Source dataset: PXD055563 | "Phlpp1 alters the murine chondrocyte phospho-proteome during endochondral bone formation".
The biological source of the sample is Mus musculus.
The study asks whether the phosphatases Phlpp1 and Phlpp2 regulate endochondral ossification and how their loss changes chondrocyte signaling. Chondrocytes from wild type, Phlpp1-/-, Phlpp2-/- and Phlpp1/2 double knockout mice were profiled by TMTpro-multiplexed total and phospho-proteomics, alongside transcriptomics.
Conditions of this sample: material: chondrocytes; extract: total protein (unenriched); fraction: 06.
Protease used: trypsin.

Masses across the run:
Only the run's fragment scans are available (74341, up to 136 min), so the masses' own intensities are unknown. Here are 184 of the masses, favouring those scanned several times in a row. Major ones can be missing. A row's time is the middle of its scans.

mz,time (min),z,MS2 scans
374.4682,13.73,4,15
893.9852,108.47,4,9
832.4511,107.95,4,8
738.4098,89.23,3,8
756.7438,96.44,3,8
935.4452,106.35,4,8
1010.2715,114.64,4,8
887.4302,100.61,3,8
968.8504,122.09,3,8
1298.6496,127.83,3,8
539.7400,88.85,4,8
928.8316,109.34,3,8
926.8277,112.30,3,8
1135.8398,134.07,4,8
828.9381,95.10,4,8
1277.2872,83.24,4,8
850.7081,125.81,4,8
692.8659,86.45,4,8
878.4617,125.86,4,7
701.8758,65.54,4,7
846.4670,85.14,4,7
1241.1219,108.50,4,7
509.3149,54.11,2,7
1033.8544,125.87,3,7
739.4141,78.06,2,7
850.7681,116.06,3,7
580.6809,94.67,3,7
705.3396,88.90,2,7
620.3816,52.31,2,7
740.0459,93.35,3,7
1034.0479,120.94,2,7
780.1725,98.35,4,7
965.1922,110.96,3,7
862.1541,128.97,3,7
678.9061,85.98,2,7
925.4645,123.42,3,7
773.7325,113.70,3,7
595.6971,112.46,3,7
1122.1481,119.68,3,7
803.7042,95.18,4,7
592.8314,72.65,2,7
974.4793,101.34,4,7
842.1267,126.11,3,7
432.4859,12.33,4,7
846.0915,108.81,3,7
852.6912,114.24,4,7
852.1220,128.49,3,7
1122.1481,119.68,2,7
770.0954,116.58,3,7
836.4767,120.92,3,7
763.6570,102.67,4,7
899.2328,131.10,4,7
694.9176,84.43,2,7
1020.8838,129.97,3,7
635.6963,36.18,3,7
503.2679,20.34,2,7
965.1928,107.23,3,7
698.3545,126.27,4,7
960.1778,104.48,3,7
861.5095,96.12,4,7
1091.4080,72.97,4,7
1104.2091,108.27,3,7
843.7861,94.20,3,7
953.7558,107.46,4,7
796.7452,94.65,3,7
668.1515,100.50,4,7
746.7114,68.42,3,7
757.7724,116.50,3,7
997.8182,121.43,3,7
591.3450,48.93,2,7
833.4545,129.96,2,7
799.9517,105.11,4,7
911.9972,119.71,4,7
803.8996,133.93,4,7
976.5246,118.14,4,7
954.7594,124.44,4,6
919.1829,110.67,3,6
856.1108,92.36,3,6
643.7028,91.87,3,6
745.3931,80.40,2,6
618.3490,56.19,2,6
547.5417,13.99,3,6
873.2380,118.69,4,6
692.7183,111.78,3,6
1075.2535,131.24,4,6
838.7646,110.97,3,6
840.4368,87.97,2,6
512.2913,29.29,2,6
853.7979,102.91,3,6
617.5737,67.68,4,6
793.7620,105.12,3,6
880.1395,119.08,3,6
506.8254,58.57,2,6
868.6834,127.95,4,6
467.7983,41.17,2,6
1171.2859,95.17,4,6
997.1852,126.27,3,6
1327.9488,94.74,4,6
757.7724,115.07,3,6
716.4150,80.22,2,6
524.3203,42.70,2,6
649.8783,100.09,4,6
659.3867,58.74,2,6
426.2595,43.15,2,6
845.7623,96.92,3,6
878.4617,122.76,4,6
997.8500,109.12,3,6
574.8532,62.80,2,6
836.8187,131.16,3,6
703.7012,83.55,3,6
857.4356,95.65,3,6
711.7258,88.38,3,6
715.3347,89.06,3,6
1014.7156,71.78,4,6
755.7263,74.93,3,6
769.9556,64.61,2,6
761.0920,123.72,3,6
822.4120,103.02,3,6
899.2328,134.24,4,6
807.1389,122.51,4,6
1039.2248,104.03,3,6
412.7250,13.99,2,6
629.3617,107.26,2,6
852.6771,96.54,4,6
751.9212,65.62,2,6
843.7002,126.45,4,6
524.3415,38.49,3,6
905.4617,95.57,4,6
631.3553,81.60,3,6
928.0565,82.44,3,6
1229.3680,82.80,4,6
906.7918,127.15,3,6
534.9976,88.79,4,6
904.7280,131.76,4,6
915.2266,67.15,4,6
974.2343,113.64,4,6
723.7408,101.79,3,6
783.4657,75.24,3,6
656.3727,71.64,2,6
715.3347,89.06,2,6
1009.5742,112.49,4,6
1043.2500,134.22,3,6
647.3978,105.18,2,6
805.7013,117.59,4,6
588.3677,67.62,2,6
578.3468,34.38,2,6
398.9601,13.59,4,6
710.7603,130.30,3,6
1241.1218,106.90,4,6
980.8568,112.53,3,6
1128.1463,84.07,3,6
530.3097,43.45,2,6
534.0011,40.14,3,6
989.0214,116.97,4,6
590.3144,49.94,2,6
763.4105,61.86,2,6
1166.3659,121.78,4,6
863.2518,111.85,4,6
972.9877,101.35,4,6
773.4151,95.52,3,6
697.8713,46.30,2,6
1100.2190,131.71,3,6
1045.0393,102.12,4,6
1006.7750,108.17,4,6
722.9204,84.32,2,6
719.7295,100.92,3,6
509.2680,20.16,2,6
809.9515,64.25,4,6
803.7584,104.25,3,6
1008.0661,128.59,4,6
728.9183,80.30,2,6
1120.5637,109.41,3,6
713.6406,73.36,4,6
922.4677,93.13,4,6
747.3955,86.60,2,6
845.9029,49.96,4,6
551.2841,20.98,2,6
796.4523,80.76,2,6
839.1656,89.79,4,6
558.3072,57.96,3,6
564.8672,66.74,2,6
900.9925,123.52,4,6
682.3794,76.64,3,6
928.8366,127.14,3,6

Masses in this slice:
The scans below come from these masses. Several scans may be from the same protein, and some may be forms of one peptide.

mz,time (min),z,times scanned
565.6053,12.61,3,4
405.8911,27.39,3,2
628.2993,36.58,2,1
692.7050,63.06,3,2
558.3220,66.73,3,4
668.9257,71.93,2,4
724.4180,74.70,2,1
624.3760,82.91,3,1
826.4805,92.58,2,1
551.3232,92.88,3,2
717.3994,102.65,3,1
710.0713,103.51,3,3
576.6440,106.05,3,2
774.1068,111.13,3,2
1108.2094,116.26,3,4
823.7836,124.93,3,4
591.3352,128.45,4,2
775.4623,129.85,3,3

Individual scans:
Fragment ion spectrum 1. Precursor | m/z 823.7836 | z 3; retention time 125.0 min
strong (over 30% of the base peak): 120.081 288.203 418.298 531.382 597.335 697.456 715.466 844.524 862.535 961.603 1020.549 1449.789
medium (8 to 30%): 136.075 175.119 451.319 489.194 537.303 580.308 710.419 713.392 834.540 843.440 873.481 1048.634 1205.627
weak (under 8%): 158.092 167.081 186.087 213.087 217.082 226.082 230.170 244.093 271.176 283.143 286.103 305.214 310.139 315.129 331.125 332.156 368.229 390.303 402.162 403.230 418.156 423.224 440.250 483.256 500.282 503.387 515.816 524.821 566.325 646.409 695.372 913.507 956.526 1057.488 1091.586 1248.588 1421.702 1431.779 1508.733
Candidate: (tmtpro)-LLPSFVSSENAFYLPPDLR (prob. 0.99)
Source protein: Collagen alpha-3(VI) chain (Col6a3, E9PWQ3)
Annotation: 288.203 (y2), 531.382 (b2), 597.335 (y5), 862.535 (b5), 961.603 (b6), 418.298 (b1), 120.081 (Imm-F), 715.466 (b4), 697.456 (b4-H2O), 1449.789 (b11), 844.524 (b5-H2O), 1020.549 (y8), 873.481 (y7), 710.419 (y6), 175.119 (y1), 580.308 (y5-NH3), 834.540 (a5), 136.075 (Imm-Y), 1048.634 (b7), 1205.627 (y10), 1091.586 (y9), 500.282 (y4), 310.139 (int. PPD), 390.303 (a1), 186.087 (int. NA), 305.214 (tag ion), 483.256 (y4-NH3), 217.082 (int. SE), 271.176 (y2-NH3), 1508.733 (y13), 226.082 (int. EN-H2O), 1431.779 (b11-H2O), 503.387 (a2), 403.230 (y3), 158.092 (y1-NH3), 315.129 (int. ENA), 423.224 (int. LPPD), 244.093 (int. EN), 213.087 (int. PD), 331.125 (int. SEN), 402.162 (int. SENA), 1421.702 (y12), 418.156 (int. SSEN)

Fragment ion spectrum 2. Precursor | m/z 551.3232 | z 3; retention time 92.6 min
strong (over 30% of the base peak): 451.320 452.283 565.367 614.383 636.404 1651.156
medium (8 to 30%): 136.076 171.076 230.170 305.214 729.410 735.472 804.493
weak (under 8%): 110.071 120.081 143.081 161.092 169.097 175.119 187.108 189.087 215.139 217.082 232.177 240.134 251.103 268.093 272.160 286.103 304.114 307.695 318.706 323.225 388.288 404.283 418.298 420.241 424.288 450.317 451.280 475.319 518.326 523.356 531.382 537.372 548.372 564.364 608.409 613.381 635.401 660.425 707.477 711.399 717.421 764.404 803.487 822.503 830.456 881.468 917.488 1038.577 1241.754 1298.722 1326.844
Candidate: (tmtpro)-FLAVSTDYK(tmtpro) (prob. 0.99)
Source protein: NADH dehydrogenase [ubiquinone] 1 alpha subcomplex subunit 4-like 2 (Ndufa4l2, Q4FZG9)
Annotation: 636.404 (b3), 451.320 (y1), 565.367 (b2), 614.383 (y2), 452.283 (b1), 735.472 (b4), 136.076 (Imm-Y), 729.410 (y3), 305.214 (tag ion), 171.076 (int. ST-H2O), 804.493 (b5-H2O), 608.409 (a3), 424.288 (a1), 120.081 (Imm-F), 286.103 (int. STD-H2O), 917.488 (y5), 1038.577 (b7), 830.456 (y4), 189.087 (int. ST), 537.372 (a2), 822.503 (b5), 217.082 (int. TD), 707.477 (a4), 187.108 (int. VS), 304.114 (int. STD), 711.399 (y3-H2O), 169.097 (int. VS-H2O), 161.092 (int. ST-CO), 307.695 (y2 2+)

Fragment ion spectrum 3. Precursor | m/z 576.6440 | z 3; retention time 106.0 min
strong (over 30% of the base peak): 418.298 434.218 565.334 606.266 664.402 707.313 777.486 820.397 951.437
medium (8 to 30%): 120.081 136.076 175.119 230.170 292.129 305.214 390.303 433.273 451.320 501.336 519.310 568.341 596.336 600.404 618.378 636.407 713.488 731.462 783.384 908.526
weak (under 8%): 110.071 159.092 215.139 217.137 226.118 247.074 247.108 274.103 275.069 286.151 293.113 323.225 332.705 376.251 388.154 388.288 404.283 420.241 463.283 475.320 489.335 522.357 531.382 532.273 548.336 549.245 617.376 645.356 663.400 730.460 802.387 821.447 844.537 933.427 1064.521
Candidate: (tmtpro)-IM(ox)VLMLTGDMQR (prob. 0.99)
Source protein: Collagen alpha-3(VI) chain (Col6a3, E9PWQ3)
Annotation: 565.334 (b2), 664.402 (b3), 418.298 (b1), 707.313 (y6), 951.437 (y8), 820.397 (y7), 606.266 (y5), 777.486 (b4), 434.218 (y3), 175.119 (y1), 305.214 (tag ion), 636.407 (a3), 908.526 (b5), 600.404 (b3-CH4SO), 501.336 (b2-CH4SO), 713.488 (b4-CH4SO), 390.303 (a1), 274.103 (int. TGD), 933.427 (y8-H2O), 549.245 (y4), 1064.521 (y9), 286.151 (y2-NH3), 215.139 (int. LT), 247.074 (int. DM), 802.387 (y7-H2O)

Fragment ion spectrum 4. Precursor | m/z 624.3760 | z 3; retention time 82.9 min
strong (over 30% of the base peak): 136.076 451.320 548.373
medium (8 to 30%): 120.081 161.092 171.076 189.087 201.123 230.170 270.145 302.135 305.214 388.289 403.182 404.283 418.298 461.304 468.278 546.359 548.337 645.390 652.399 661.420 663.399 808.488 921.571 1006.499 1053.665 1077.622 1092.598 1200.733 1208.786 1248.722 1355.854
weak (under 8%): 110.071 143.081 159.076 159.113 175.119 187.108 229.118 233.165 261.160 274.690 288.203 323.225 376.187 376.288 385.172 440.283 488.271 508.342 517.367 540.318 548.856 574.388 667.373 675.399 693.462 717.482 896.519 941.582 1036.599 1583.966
Candidate: TSVDIFIK(tmtpro)DPK(tmtpro) (prob. 0.99)
Source protein: CD109 antigen (Cd109, Q8R422)
Annotation: 548.373 (y2), 451.320 (y1), 305.214 (tag ion), 403.182 (b4), 808.488 (int. FIK(tmtpro)D), 189.087 (b2), 661.420 (int. IK(tmtpro)D), 1355.854 (y6), 270.145 (b3-H2O), 1208.786 (y5), 645.390 (y3-H2O), 161.092 (a2), 120.081 (Imm-F), 663.399 (y3), 302.135 (int. SVD), 171.076 (b2-H2O), 693.462 (int. FIK(tmtpro)), 385.172 (b4-H2O), 376.187 (int. DIF), 274.690 (y2 2+), 1583.966 (y8)

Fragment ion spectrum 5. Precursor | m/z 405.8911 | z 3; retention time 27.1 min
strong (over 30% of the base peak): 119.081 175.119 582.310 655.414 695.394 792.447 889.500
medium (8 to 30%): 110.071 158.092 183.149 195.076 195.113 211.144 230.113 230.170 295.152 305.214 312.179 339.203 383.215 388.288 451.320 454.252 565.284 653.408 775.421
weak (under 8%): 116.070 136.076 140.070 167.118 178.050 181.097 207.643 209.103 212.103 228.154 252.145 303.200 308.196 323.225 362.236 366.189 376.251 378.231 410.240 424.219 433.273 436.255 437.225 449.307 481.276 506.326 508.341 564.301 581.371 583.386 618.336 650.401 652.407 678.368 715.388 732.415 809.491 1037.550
Candidate: TQPPPLQAAHR (prob. 0.99)
Source protein: Collagen alpha-3(VI) chain (Col6a3, E9PWQ3)
Annotation: 792.447 (y7), 889.500 (y8), 582.310 (y5), 175.119 (y1), 695.394 (y6), 454.252 (y4), 110.071 (Imm-H), 183.149 (int. PL-CO), 230.113 (b2), 565.284 (y5-NH3), 775.421 (y7-NH3), 383.215 (y3), 295.152 (y2-NH3), 312.179 (y2), 211.144 (int. PL), 339.203 (int. PLQ), 195.113 (int. PP), 158.092 (y1-NH3), 424.219 (b4), 436.255 (int. PPLQ), 167.118 (int. PP-CO), 410.240 (int. PLQA), 308.196 (int. PPL), 481.276 (int. PLQAA), 212.103 (b2-H2O), 618.336 (int. PLQAAH), 366.189 (y3-NH3), 209.103 (int. AH), 678.368 (y6-NH3), 437.225 (y4-NH3)

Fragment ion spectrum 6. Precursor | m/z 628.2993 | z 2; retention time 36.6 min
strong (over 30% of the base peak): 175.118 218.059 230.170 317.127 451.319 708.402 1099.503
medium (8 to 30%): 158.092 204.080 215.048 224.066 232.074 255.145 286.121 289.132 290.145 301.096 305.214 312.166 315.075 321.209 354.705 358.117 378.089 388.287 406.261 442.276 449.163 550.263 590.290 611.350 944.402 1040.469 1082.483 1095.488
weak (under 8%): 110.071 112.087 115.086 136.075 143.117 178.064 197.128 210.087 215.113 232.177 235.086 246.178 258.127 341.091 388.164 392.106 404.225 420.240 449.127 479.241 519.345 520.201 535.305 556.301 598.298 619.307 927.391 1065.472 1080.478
Candidate: AC(cam)C(cam)GVPC(cam)K(tmtpro) (prob. 0.99)
Source protein: Collagen alpha-3(VI) chain (Col6a3, E9PWQ3)
Annotation: 708.402 (y3), 451.319 (y1), 317.127 (int. C(cam)GV), 611.350 (y2), 232.074 (b2), 378.089 (int. C(cam)C(cam)G), 305.214 (tag ion), 204.080 (a2), 392.106 (b3), 449.127 (b4)

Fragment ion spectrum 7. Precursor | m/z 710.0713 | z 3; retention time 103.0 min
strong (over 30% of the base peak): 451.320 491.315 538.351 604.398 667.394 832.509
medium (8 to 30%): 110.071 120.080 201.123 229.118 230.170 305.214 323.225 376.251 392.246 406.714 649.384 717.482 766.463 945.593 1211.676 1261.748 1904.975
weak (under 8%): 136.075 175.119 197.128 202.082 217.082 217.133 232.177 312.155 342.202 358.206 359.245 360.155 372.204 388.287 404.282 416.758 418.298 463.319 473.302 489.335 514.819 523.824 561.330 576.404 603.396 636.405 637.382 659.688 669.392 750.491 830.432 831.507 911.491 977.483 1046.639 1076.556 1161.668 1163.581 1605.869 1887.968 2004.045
Candidate: (tmtpro)-SVLLDLTDSNVESK(tmtpro) (prob. 0.99)
Source protein: CD109 antigen (Cd109, Q8R422)
Annotation: 832.509 (b5), 604.398 (b3), 451.320 (y1), 667.394 (y3), 538.351 (y2), 491.315 (b2), 717.482 (b4), 305.214 (tag ion), 945.593 (b6), 229.118 (int. LD), 392.246 (b1), 649.384 (y3-H2O), 766.463 (y4), 201.123 (int. LD-CO), 342.202 (int. LLD), 473.302 (b2-H2O), 217.082 (int. TD), 576.404 (a3), 202.082 (int. SN), 1161.668 (b8), 1046.639 (b7), 463.319 (a2)

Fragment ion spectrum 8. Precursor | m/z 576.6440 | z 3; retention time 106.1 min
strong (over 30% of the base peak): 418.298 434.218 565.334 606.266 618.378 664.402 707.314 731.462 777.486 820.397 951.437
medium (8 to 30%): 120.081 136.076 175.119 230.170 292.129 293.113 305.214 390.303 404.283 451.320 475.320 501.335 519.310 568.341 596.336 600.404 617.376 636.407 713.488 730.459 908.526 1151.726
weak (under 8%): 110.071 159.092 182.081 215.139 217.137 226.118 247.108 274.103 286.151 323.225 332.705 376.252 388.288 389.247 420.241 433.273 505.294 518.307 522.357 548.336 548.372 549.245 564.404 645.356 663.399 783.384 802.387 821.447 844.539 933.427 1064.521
The same precursor as scan 3 and at about the same time. Shared peaks include that scan's y1, y3, y4, y5, y6, y7, y8 and y9.
Candidate: (tmtpro)-IM(ox)VLMLTGDMQR (prob. 0.99)
Source protein: Collagen alpha-3(VI) chain (Col6a3, E9PWQ3)
Annotation: 565.334 (b2), 664.402 (b3), 418.298 (b1), 707.314 (y6), 951.437 (y8), 820.397 (y7), 606.266 (y5), 434.218 (y3), 777.486 (b4), 175.119 (y1), 305.214 (tag ion), 636.407 (a3), 908.526 (b5), 600.404 (b3-CH4SO), 501.335 (b2-CH4SO), 713.488 (b4-CH4SO), 390.303 (a1), 933.427 (y8-H2O), 286.151 (y2-NH3), 549.245 (y4), 1064.521 (y9), 274.103 (int. TGD), 802.387 (y7-H2O), 215.139 (int. LT)

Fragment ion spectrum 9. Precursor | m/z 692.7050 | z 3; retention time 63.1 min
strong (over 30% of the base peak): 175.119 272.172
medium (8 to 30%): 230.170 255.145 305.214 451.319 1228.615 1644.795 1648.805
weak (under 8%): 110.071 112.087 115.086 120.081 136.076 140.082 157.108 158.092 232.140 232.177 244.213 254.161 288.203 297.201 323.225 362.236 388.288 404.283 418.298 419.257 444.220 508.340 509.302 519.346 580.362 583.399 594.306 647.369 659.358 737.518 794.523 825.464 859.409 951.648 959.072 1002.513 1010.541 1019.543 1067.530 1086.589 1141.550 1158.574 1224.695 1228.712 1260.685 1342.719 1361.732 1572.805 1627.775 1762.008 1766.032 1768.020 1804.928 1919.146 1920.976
Candidate: (tmtpro)-NIDRTDLQTITNDPR (prob. 0.99)
Source protein: Collagen alpha-3(VI) chain (Col6a3, E9PWQ3)
Annotation: 272.172 (y2), 175.119 (y1), 255.145 (y2-NH3), 305.214 (tag ion), 1019.543 (b6), 1260.685 (b8), 254.161 (y2-H2O), 1361.732 (b9), 1804.928 (b13), 158.092 (y1-NH3), 419.257 (b1), 1002.513 (b6-NH3), 157.108 (y1-H2O), 647.369 (b3), 112.087 (Imm-R-NH3)

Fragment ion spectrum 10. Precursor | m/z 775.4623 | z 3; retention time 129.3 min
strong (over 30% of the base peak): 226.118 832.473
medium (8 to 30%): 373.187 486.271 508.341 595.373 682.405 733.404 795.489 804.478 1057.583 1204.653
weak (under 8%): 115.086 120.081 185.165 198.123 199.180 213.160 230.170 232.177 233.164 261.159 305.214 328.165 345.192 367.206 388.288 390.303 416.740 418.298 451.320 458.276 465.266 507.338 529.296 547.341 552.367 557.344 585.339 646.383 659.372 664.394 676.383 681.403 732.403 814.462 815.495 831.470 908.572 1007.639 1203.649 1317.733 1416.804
Candidate: (tmtpro)-IEEGVPQFLVLISSGK(tmtpro) (prob. 0.99)
Source protein: Collagen alpha-3(VI) chain (Col6a3, E9PWQ3)
Annotation: 832.473 (b5), 226.118 (int. PQ), 682.405 (y4), 373.187 (int. PQF), 733.404 (b4), 508.341 (y2), 1204.653 (b8), 1057.583 (b7), 595.373 (y3), 804.478 (a5), 795.489 (y5), 486.271 (int. PQFL), 451.320 (y1), 120.081 (Imm-F), 908.572 (y6), 418.298 (b1), 676.383 (b3), 814.462 (b5-H2O), 585.339 (int. PQFLV), 198.123 (int. PQ-CO), 305.214 (tag ion), 1317.733 (b9), 547.341 (b2), 390.303 (a1), 261.159 (int. FL), 213.160 (int. LV), 233.164 (int. FL-CO), 664.394 (y4-H2O), 1007.639 (y7), 185.165 (int. LV-CO), 1416.804 (b10)

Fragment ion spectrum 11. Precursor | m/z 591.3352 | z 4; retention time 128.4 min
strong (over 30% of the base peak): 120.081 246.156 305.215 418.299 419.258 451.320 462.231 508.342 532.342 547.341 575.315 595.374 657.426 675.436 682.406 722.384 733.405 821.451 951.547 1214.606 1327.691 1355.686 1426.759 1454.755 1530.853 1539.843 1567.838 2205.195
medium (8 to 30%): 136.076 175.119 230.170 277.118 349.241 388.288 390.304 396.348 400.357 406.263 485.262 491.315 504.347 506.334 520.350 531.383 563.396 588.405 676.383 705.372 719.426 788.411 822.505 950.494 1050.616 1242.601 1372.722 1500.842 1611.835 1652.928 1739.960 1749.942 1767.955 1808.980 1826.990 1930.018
Candidate: none found

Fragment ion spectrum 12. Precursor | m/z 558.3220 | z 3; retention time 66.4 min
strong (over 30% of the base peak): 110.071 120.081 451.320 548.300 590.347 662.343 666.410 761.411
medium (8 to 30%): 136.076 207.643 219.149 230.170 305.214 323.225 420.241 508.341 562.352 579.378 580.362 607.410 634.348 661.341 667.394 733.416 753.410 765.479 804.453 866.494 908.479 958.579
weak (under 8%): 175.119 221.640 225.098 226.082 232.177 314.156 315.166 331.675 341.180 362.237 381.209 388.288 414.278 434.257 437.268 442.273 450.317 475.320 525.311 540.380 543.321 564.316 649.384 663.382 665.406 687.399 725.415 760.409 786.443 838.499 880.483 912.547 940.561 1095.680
Candidate: (tmtpro)-DQNVFVSQK(tmtpro) (prob. 0.99)
Source protein: Collagen alpha-3(VI) chain (Col6a3, E9PWQ3)
Annotation: 662.343 (b3), 451.320 (y1), 120.081 (Imm-F), 761.411 (b4), 666.410 (y3), 548.300 (b2), 420.241 (b1), 305.214 (tag ion), 908.479 (b5), 733.416 (a4), 562.352 (y2-NH3), 579.378 (y2), 765.479 (y4), 634.348 (a3), 880.483 (a5), 315.166 (int. VSQ), 912.547 (y5), 649.384 (y3-NH3)

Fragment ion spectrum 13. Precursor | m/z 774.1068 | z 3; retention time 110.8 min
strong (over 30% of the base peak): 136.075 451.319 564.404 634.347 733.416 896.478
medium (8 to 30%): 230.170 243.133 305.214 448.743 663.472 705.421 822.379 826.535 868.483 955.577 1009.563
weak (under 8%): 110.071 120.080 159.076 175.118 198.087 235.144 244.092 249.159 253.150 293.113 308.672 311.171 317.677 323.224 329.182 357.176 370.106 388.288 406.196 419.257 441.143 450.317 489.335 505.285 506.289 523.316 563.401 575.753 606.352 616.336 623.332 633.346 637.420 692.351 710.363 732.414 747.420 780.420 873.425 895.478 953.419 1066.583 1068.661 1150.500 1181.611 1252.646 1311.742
Candidate: (tmtpro)-GGSQVYIGN(deam)ALEYVLK(tmtpro) (prob. 0.99)
Source protein: Collagen alpha-3(VI) chain (Col6a3, E9PWQ3)
Annotation: 733.416 (b5), 634.347 (b4), 896.478 (b6), 451.319 (y1), 136.075 (Imm-Y), 564.404 (y2), 826.535 (y4), 663.472 (y3), 1009.563 (b7), 305.214 (tag ion), 705.421 (a5), 243.133 (int. LE), 868.483 (a6), 955.577 (y5), 506.289 (b3), 1066.583 (b8), 606.352 (a4), 1252.646 (b10), 293.113 (int. EY), 1068.661 (y6), 357.176 (int. IGN(deam)A), 244.092 (int. GN(deam)A), 1181.611 (b9), 616.336 (b4-H2O), 406.196 (int. LEY), 419.257 (b2), 1311.742 (y9)

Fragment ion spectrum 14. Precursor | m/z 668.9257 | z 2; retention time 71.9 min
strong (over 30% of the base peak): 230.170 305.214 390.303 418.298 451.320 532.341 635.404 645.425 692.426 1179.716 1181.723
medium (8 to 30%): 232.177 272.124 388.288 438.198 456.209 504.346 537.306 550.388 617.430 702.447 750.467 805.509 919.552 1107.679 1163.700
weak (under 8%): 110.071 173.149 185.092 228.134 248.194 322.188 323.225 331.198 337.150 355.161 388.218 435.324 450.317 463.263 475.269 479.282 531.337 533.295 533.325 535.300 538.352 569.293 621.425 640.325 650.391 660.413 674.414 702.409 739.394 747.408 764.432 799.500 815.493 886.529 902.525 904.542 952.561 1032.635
Candidate: (tmtpro)-LNIGPSK(tmtpro) (prob. 0.99)
Source protein: Collagen alpha-3(VI) chain (Col6a3, E9PWQ3)
Annotation: 692.426 (y4), 532.341 (b2), 418.298 (b1), 635.404 (y3), 451.320 (y1), 305.214 (tag ion), 645.425 (b3), 390.303 (a1), 702.447 (b4), 617.430 (a3), 919.552 (y6), 805.509 (y5), 504.346 (a2), 538.352 (y2), 185.092 (int. PS), 886.529 (b6), 660.413 (prec-NH3 2+), 902.525 (y6-NH3), 228.134 (int. NI), 674.414 (y4-H2O), 799.500 (b5)

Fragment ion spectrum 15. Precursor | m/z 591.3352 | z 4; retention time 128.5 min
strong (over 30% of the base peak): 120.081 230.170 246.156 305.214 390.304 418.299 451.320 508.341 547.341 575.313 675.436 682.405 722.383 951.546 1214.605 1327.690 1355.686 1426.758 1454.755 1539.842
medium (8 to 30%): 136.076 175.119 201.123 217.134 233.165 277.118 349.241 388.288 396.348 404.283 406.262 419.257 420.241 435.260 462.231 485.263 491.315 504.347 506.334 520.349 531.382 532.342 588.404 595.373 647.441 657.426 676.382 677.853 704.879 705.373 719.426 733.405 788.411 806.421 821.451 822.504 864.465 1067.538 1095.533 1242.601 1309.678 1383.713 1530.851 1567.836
Candidate: not identified

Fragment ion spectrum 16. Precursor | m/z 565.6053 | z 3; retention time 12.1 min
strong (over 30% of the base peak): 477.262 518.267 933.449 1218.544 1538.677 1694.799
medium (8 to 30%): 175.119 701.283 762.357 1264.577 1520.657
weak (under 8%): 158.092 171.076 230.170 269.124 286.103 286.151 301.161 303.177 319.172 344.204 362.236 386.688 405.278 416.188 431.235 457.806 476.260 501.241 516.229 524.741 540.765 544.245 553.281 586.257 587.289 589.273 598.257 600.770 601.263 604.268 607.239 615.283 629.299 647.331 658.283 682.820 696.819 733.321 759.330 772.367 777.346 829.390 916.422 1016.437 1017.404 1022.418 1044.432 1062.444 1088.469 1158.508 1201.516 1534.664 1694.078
Candidate: (tmtpro)-GDP(ox)GDSGRDSQQR (prob. 0.75) / other (prob. 0.25)
Source protein: Collagen alpha-3(VI) chain (Col6a3, E9PWQ3), if the peptide is right
Annotation: 1218.544 (y11), 933.449 (y8), 518.267 (y4), 477.262 (b2), 1694.799 (prec), 175.119 (y1), 1264.577 (b10), 762.357 (b5), 589.273 (b9 2+), 601.263 (y11-NH3 2+), 600.770 (y11-H2O 2+), 416.188 (int. DSGR), 1201.516 (y11-NH3), 615.283 (y5-H2O), 916.422 (y8-NH3), 286.103 (int. DP(ox)G), 286.151 (y2-NH3), 829.390 (y7-NH3), 586.257 (int. P(ox)GDSGR), 544.245 (y10-H2O 2+), 158.092 (y1-NH3), 524.741 (y9 2+), 696.819 (b11 2+), 647.331 (b4), 501.241 (y4-NH3), 516.229 (y9-NH3 2+), 386.688 (y6-NH3 2+), 772.367 (y6-NH3), 658.283 (y12-H2O 2+), 431.235 (y3), 1088.469 (y10-NH3), 303.177 (y2), 362.236 (b1), 171.076 (int. P(ox)G), 301.161 (int. SGR)

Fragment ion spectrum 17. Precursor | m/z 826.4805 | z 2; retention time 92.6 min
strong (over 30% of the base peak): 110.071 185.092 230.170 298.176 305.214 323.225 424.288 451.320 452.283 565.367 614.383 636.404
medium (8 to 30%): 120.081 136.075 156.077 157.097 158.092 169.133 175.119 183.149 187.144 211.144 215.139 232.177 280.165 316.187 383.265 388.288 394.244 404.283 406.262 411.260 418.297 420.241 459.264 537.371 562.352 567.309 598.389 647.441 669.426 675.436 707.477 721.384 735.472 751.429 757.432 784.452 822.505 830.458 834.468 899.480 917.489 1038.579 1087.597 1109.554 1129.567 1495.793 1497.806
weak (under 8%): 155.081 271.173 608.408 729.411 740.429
Same neutral mass as scan 2, in a different charge state and at about the same time. The peaks in common include scan 2's b4, b5, b7, y1, y2, y3, y4 and y5.
Candidate: (tmtpro)-FLAVSTDYK(tmtpro) (prob. 0.99)
Source protein: NADH dehydrogenase [ubiquinone] 1 alpha subcomplex subunit 4-like 2 (Ndufa4l2, Q4FZG9)
Annotation: 452.283 (b1), 636.404 (b3), 451.320 (y1), 565.367 (b2), 305.214 (tag ion), 614.383 (y2), 424.288 (a1), 136.075 (Imm-Y), 917.489 (y5), 1038.579 (b7), 735.472 (b4), 120.081 (Imm-F), 830.458 (y4), 707.477 (a4), 822.505 (b5), 537.371 (a2), 899.480 (y5-H2O), 1087.597 (y7), 608.408 (a3), 729.411 (y3)

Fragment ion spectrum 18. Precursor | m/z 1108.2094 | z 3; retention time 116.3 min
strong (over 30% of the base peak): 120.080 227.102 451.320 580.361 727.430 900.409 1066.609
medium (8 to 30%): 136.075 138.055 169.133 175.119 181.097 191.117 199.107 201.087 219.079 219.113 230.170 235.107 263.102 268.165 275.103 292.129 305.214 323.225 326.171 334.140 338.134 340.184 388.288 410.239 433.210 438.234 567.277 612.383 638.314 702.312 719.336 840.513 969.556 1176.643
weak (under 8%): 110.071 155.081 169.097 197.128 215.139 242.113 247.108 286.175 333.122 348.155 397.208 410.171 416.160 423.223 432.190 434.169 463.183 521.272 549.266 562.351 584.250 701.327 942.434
Candidate: VSVM(ox)ANTPSGPVEAFDFAEYQPELFEK(tmtpro) (prob. 0.90)
Source protein: Collagen alpha-3(VI) chain (Col6a3, E9PWQ3)
Annotation: 1066.609 (y6), 451.320 (y1), 727.430 (y3), 580.361 (y2), 120.080 (Imm-F), 227.102 (int. PE), 840.513 (y4), 136.075 (Imm-Y), 305.214 (tag ion), 567.277 (int. PSGPVE), 199.107 (int. TP), 340.184 (int. PEL), 334.140 (int. SVM(ox)), 263.102 (int. FD), 201.087 (int. EA), 169.133 (int. PV-CO), 719.336 (b7), 326.171 (int. PVE), 969.556 (y5), 268.165 (b3-H2O), 181.097 (int. TP-H2O), 702.312 (b7-NH3), 219.079 (int. M(ox)A), 219.113 (int. AF), 235.107 (int. FD-CO), 292.129 (int. YQ), 191.117 (int. AF-CO), 433.210 (b4), 438.234 (int. PSGPV), 463.183 (int. EAFD), 397.208 (int. PVEA), 562.351 (y2-H2O), 155.081 (int. GP), 333.122 (int. M(ox)AN), 348.155 (int. EAF), 942.434 (b10-H2O), 286.175 (b3), 197.128 (int. PV), 432.190 (int. VM(ox)AN), 169.097 (b2-H2O), 410.171 (int. FDF), 701.327 (b7-H2O), 434.169 (int. M(ox)ANT), 242.113 (int. PSG)

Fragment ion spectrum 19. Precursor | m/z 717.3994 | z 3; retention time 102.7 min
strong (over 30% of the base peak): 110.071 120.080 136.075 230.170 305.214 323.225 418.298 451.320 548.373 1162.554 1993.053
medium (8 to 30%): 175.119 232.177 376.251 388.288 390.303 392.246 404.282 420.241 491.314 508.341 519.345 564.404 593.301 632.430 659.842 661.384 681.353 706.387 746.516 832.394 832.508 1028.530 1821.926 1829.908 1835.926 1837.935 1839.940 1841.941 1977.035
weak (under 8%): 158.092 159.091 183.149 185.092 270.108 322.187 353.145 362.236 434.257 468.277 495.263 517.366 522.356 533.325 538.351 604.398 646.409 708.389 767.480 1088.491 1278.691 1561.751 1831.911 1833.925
Candidate: (tmtpro)-SVLLDLTDSNVESK(tmtpro) with a sodium ion in place of a proton (+21.982 Da) (unlocalised) (prob. 0.40) / other (prob. 0.60)
Source protein: CD109 antigen (Cd109, Q8R422), if the peptide is right
Annotation: 451.320 (y1), 305.214 (tag ion), 392.246 (b1), 491.314 (b2), 832.508 (b5), 659.842 (y9 2+), 538.351 (y2), 604.398 (b3), 495.263 (y6 2+)

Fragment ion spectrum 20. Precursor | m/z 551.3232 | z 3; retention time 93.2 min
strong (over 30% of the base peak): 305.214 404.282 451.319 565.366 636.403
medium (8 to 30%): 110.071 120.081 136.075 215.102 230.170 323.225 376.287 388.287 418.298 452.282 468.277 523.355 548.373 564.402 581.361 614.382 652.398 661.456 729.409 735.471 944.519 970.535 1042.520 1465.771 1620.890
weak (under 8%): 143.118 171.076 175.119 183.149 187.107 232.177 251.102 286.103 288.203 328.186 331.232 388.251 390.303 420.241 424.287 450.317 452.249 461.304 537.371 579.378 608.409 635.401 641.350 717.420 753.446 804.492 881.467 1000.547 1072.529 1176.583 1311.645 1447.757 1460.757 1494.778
Same precursor as scan 2. Recurring here: scan 2's b1, b2, b3, b4, y1, y2 and y3.
Candidate: (tmtpro)-FLAVSTDYK(tmtpro) (prob. 0.99)
Source protein: NADH dehydrogenase [ubiquinone] 1 alpha subcomplex subunit 4-like 2 (Ndufa4l2, Q4FZG9)
Annotation: 451.319 (y1), 636.403 (b3), 565.366 (b2), 305.214 (tag ion), 452.282 (b1), 614.382 (y2), 136.075 (Imm-Y), 120.081 (Imm-F), 735.471 (b4), 729.409 (y3), 424.287 (a1), 187.107 (int. VS), 804.492 (b5-H2O), 537.371 (a2), 608.409 (a3)

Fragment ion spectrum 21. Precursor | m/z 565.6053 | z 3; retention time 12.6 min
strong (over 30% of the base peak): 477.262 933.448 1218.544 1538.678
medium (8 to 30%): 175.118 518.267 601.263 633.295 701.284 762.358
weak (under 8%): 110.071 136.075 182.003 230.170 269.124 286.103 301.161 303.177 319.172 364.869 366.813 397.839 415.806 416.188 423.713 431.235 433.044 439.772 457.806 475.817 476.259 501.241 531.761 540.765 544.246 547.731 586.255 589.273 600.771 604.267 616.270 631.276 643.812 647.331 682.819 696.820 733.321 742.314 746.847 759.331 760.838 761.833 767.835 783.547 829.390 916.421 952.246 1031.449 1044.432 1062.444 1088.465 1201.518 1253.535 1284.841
Candidate: (tmtpro)-GDP(ox)GDSGRDSQQR (prob. 0.75) / other (prob. 0.25)
Source protein: Collagen alpha-3(VI) chain (Col6a3, E9PWQ3), if the peptide is right
Annotation: 1218.544 (y11), 933.448 (y8), 477.262 (b2), 518.267 (y4), 175.118 (y1), 762.358 (b5), 633.295 (y5), 601.263 (y11-NH3 2+), 600.771 (y11-H2O 2+), 1201.518 (y11-NH3), 286.103 (int. DP(ox)G), 416.188 (int. DSGR), 916.421 (y8-NH3), 589.273 (b9 2+), 647.331 (b4), 1088.465 (y10-NH3), 829.390 (y7-NH3), 586.255 (int. P(ox)GDSGR), 431.235 (y3), 303.177 (y2), 1031.449 (y9-NH3), 544.246 (y10-H2O 2+), 531.761 (b8 2+), 501.241 (y4-NH3), 423.713 (y7 2+), 696.820 (b11 2+), 616.270 (y5-NH3), 301.161 (int. SGR)

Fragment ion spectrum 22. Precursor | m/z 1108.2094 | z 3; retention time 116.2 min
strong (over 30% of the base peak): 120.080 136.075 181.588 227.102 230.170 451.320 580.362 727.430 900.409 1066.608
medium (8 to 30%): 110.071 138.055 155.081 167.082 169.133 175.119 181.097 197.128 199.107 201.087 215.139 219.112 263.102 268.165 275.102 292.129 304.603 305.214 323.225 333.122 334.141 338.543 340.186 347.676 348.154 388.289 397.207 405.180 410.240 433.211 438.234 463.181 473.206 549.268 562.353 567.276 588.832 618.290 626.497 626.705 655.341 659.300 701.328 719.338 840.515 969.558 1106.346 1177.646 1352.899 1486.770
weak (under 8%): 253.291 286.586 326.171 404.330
Same precursor as scan 18 and at about the same time. Shared peaks include scan 18's b4, b7, y1, y2, y3, y4, y5 and y6.
Candidate: VSVM(ox)ANTPSGPVEAFDFAEYQPELFEK(tmtpro) (prob. 0.90)
Source protein: Collagen alpha-3(VI) chain (Col6a3, E9PWQ3)
Annotation: 1066.608 (y6), 451.320 (y1), 580.362 (y2), 727.430 (y3), 120.080 (Imm-F), 227.102 (int. PE), 136.075 (Imm-Y), 340.186 (int. PEL), 305.214 (tag ion), 199.107 (int. TP), 840.515 (y4), 169.133 (int. PV-CO), 567.276 (int. PSGPVE), 438.234 (int. PSGPV), 268.165 (b3-H2O), 201.087 (int. EA), 334.141 (int. SVM(ox)), 333.122 (int. M(ox)AN), 181.097 (int. TP-H2O), 433.211 (b4), 348.154 (int. EAF), 659.300 (int. PVEAFD), 397.207 (int. PVEA), 701.328 (b7-H2O), 155.081 (int. GP), 197.128 (int. PV), 719.338 (b7), 618.290 (b6), 263.102 (int. FD), 969.558 (y5), 405.180 (int. SVM(ox)A), 1177.646 (y7-NH3), 292.129 (int. YQ), 1486.770 (y9), 588.832 (y7-H2O 2+), 562.353 (y2-H2O), 219.112 (int. AF), 655.341 (b7-CH4SO), 463.181 (int. EAFD), 326.171 (int. PVE)

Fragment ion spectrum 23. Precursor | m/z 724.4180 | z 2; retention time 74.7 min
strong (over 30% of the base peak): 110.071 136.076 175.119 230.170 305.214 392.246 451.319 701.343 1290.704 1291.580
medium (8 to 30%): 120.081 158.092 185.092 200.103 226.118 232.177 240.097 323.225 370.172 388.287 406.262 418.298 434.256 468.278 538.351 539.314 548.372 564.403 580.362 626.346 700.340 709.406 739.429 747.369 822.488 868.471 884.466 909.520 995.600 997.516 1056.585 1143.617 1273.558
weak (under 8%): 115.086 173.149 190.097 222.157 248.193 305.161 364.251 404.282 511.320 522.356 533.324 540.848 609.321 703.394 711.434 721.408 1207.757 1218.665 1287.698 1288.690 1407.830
Candidate: (tmtpro)-SFSLEEK(tmtpro) (prob. 0.99)
Source protein: PIN2/TERF1-interacting telomerase inhibitor 1 (Pinx1, Q9CZX5)
Annotation: 451.319 (y1), 305.214 (tag ion), 392.246 (b1), 626.346 (b3), 868.471 (b5), 120.081 (Imm-F), 580.362 (y2), 997.516 (b6), 739.429 (b4), 709.406 (y3), 539.314 (b2), 909.520 (y5), 822.488 (y4), 1056.585 (y6), 364.251 (a1), 511.320 (a2), 711.434 (a4)

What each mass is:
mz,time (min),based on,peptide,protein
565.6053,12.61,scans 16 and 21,(tmtpro)-GDP(ox)GDSGRDSQQR (uncertain),"Col6a3, if the peptide is right"
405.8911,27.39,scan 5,TQPPPLQAAHR,Col6a3
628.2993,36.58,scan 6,AC(cam)C(cam)GVPC(cam)K(tmtpro),Col6a3
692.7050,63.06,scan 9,(tmtpro)-NIDRTDLQTITNDPR,Col6a3
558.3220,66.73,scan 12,(tmtpro)-DQNVFVSQK(tmtpro),Col6a3
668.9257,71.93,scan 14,(tmtpro)-LNIGPSK(tmtpro),Col6a3
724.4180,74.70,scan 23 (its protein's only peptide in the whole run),(tmtpro)-SFSLEEK(tmtpro),Pinx1 (rests on one peptide)
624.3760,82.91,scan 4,TSVDIFIK(tmtpro)DPK(tmtpro),Cd109
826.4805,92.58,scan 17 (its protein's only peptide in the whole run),(tmtpro)-FLAVSTDYK(tmtpro),Ndufa4l2 (rests on one peptide)
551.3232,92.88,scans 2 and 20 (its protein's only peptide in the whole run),(tmtpro)-FLAVSTDYK(tmtpro),Ndufa4l2 (rests on one peptide)
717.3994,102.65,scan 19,"(tmtpro)-SVLLDLTDSNVESK(tmtpro) plus a sodium ion in place of a proton (+21.982 Da), site not determined (only a guess)","Cd109, if the peptide is right"
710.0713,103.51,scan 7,(tmtpro)-SVLLDLTDSNVESK(tmtpro),Cd109
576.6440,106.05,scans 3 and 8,(tmtpro)-IM(ox)VLMLTGDMQR,Col6a3
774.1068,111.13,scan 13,(tmtpro)-GGSQVYIGN(deam)ALEYVLK(tmtpro),Col6a3
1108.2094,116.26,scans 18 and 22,VSVM(ox)ANTPSGPVEAFDFAEYQPELFEK(tmtpro),Col6a3
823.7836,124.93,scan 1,(tmtpro)-LLPSFVSSENAFYLPPDLR,Col6a3
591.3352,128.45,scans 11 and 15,not assigned,-
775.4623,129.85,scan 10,(tmtpro)-IEEGVPQFLVLISSGK(tmtpro),Col6a3

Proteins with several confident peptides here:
- Scans 1, 3, 5, 6, 8, 9, 10, 12, 13, 14, 18 and 22: 10 peptides of Collagen alpha-3(VI) chain (Col6a3, E9PWQ3). These scans cover residues 1303-1318, 1329-1344, 1463-1469, 1574-1588, 1845-1853, 1884-1910, 2025-2032, 2735-2746, 2812-2830 and 3195-3205 of its 3284 residues. Scans 16 and 21 may belong here too.
- Scans 4 and 7: 2 peptides of CD109 antigen (Cd109, Q8R422). These scans cover residues 161-171 and 865-878 of its 1442 residues. Scan 19 may belong here too.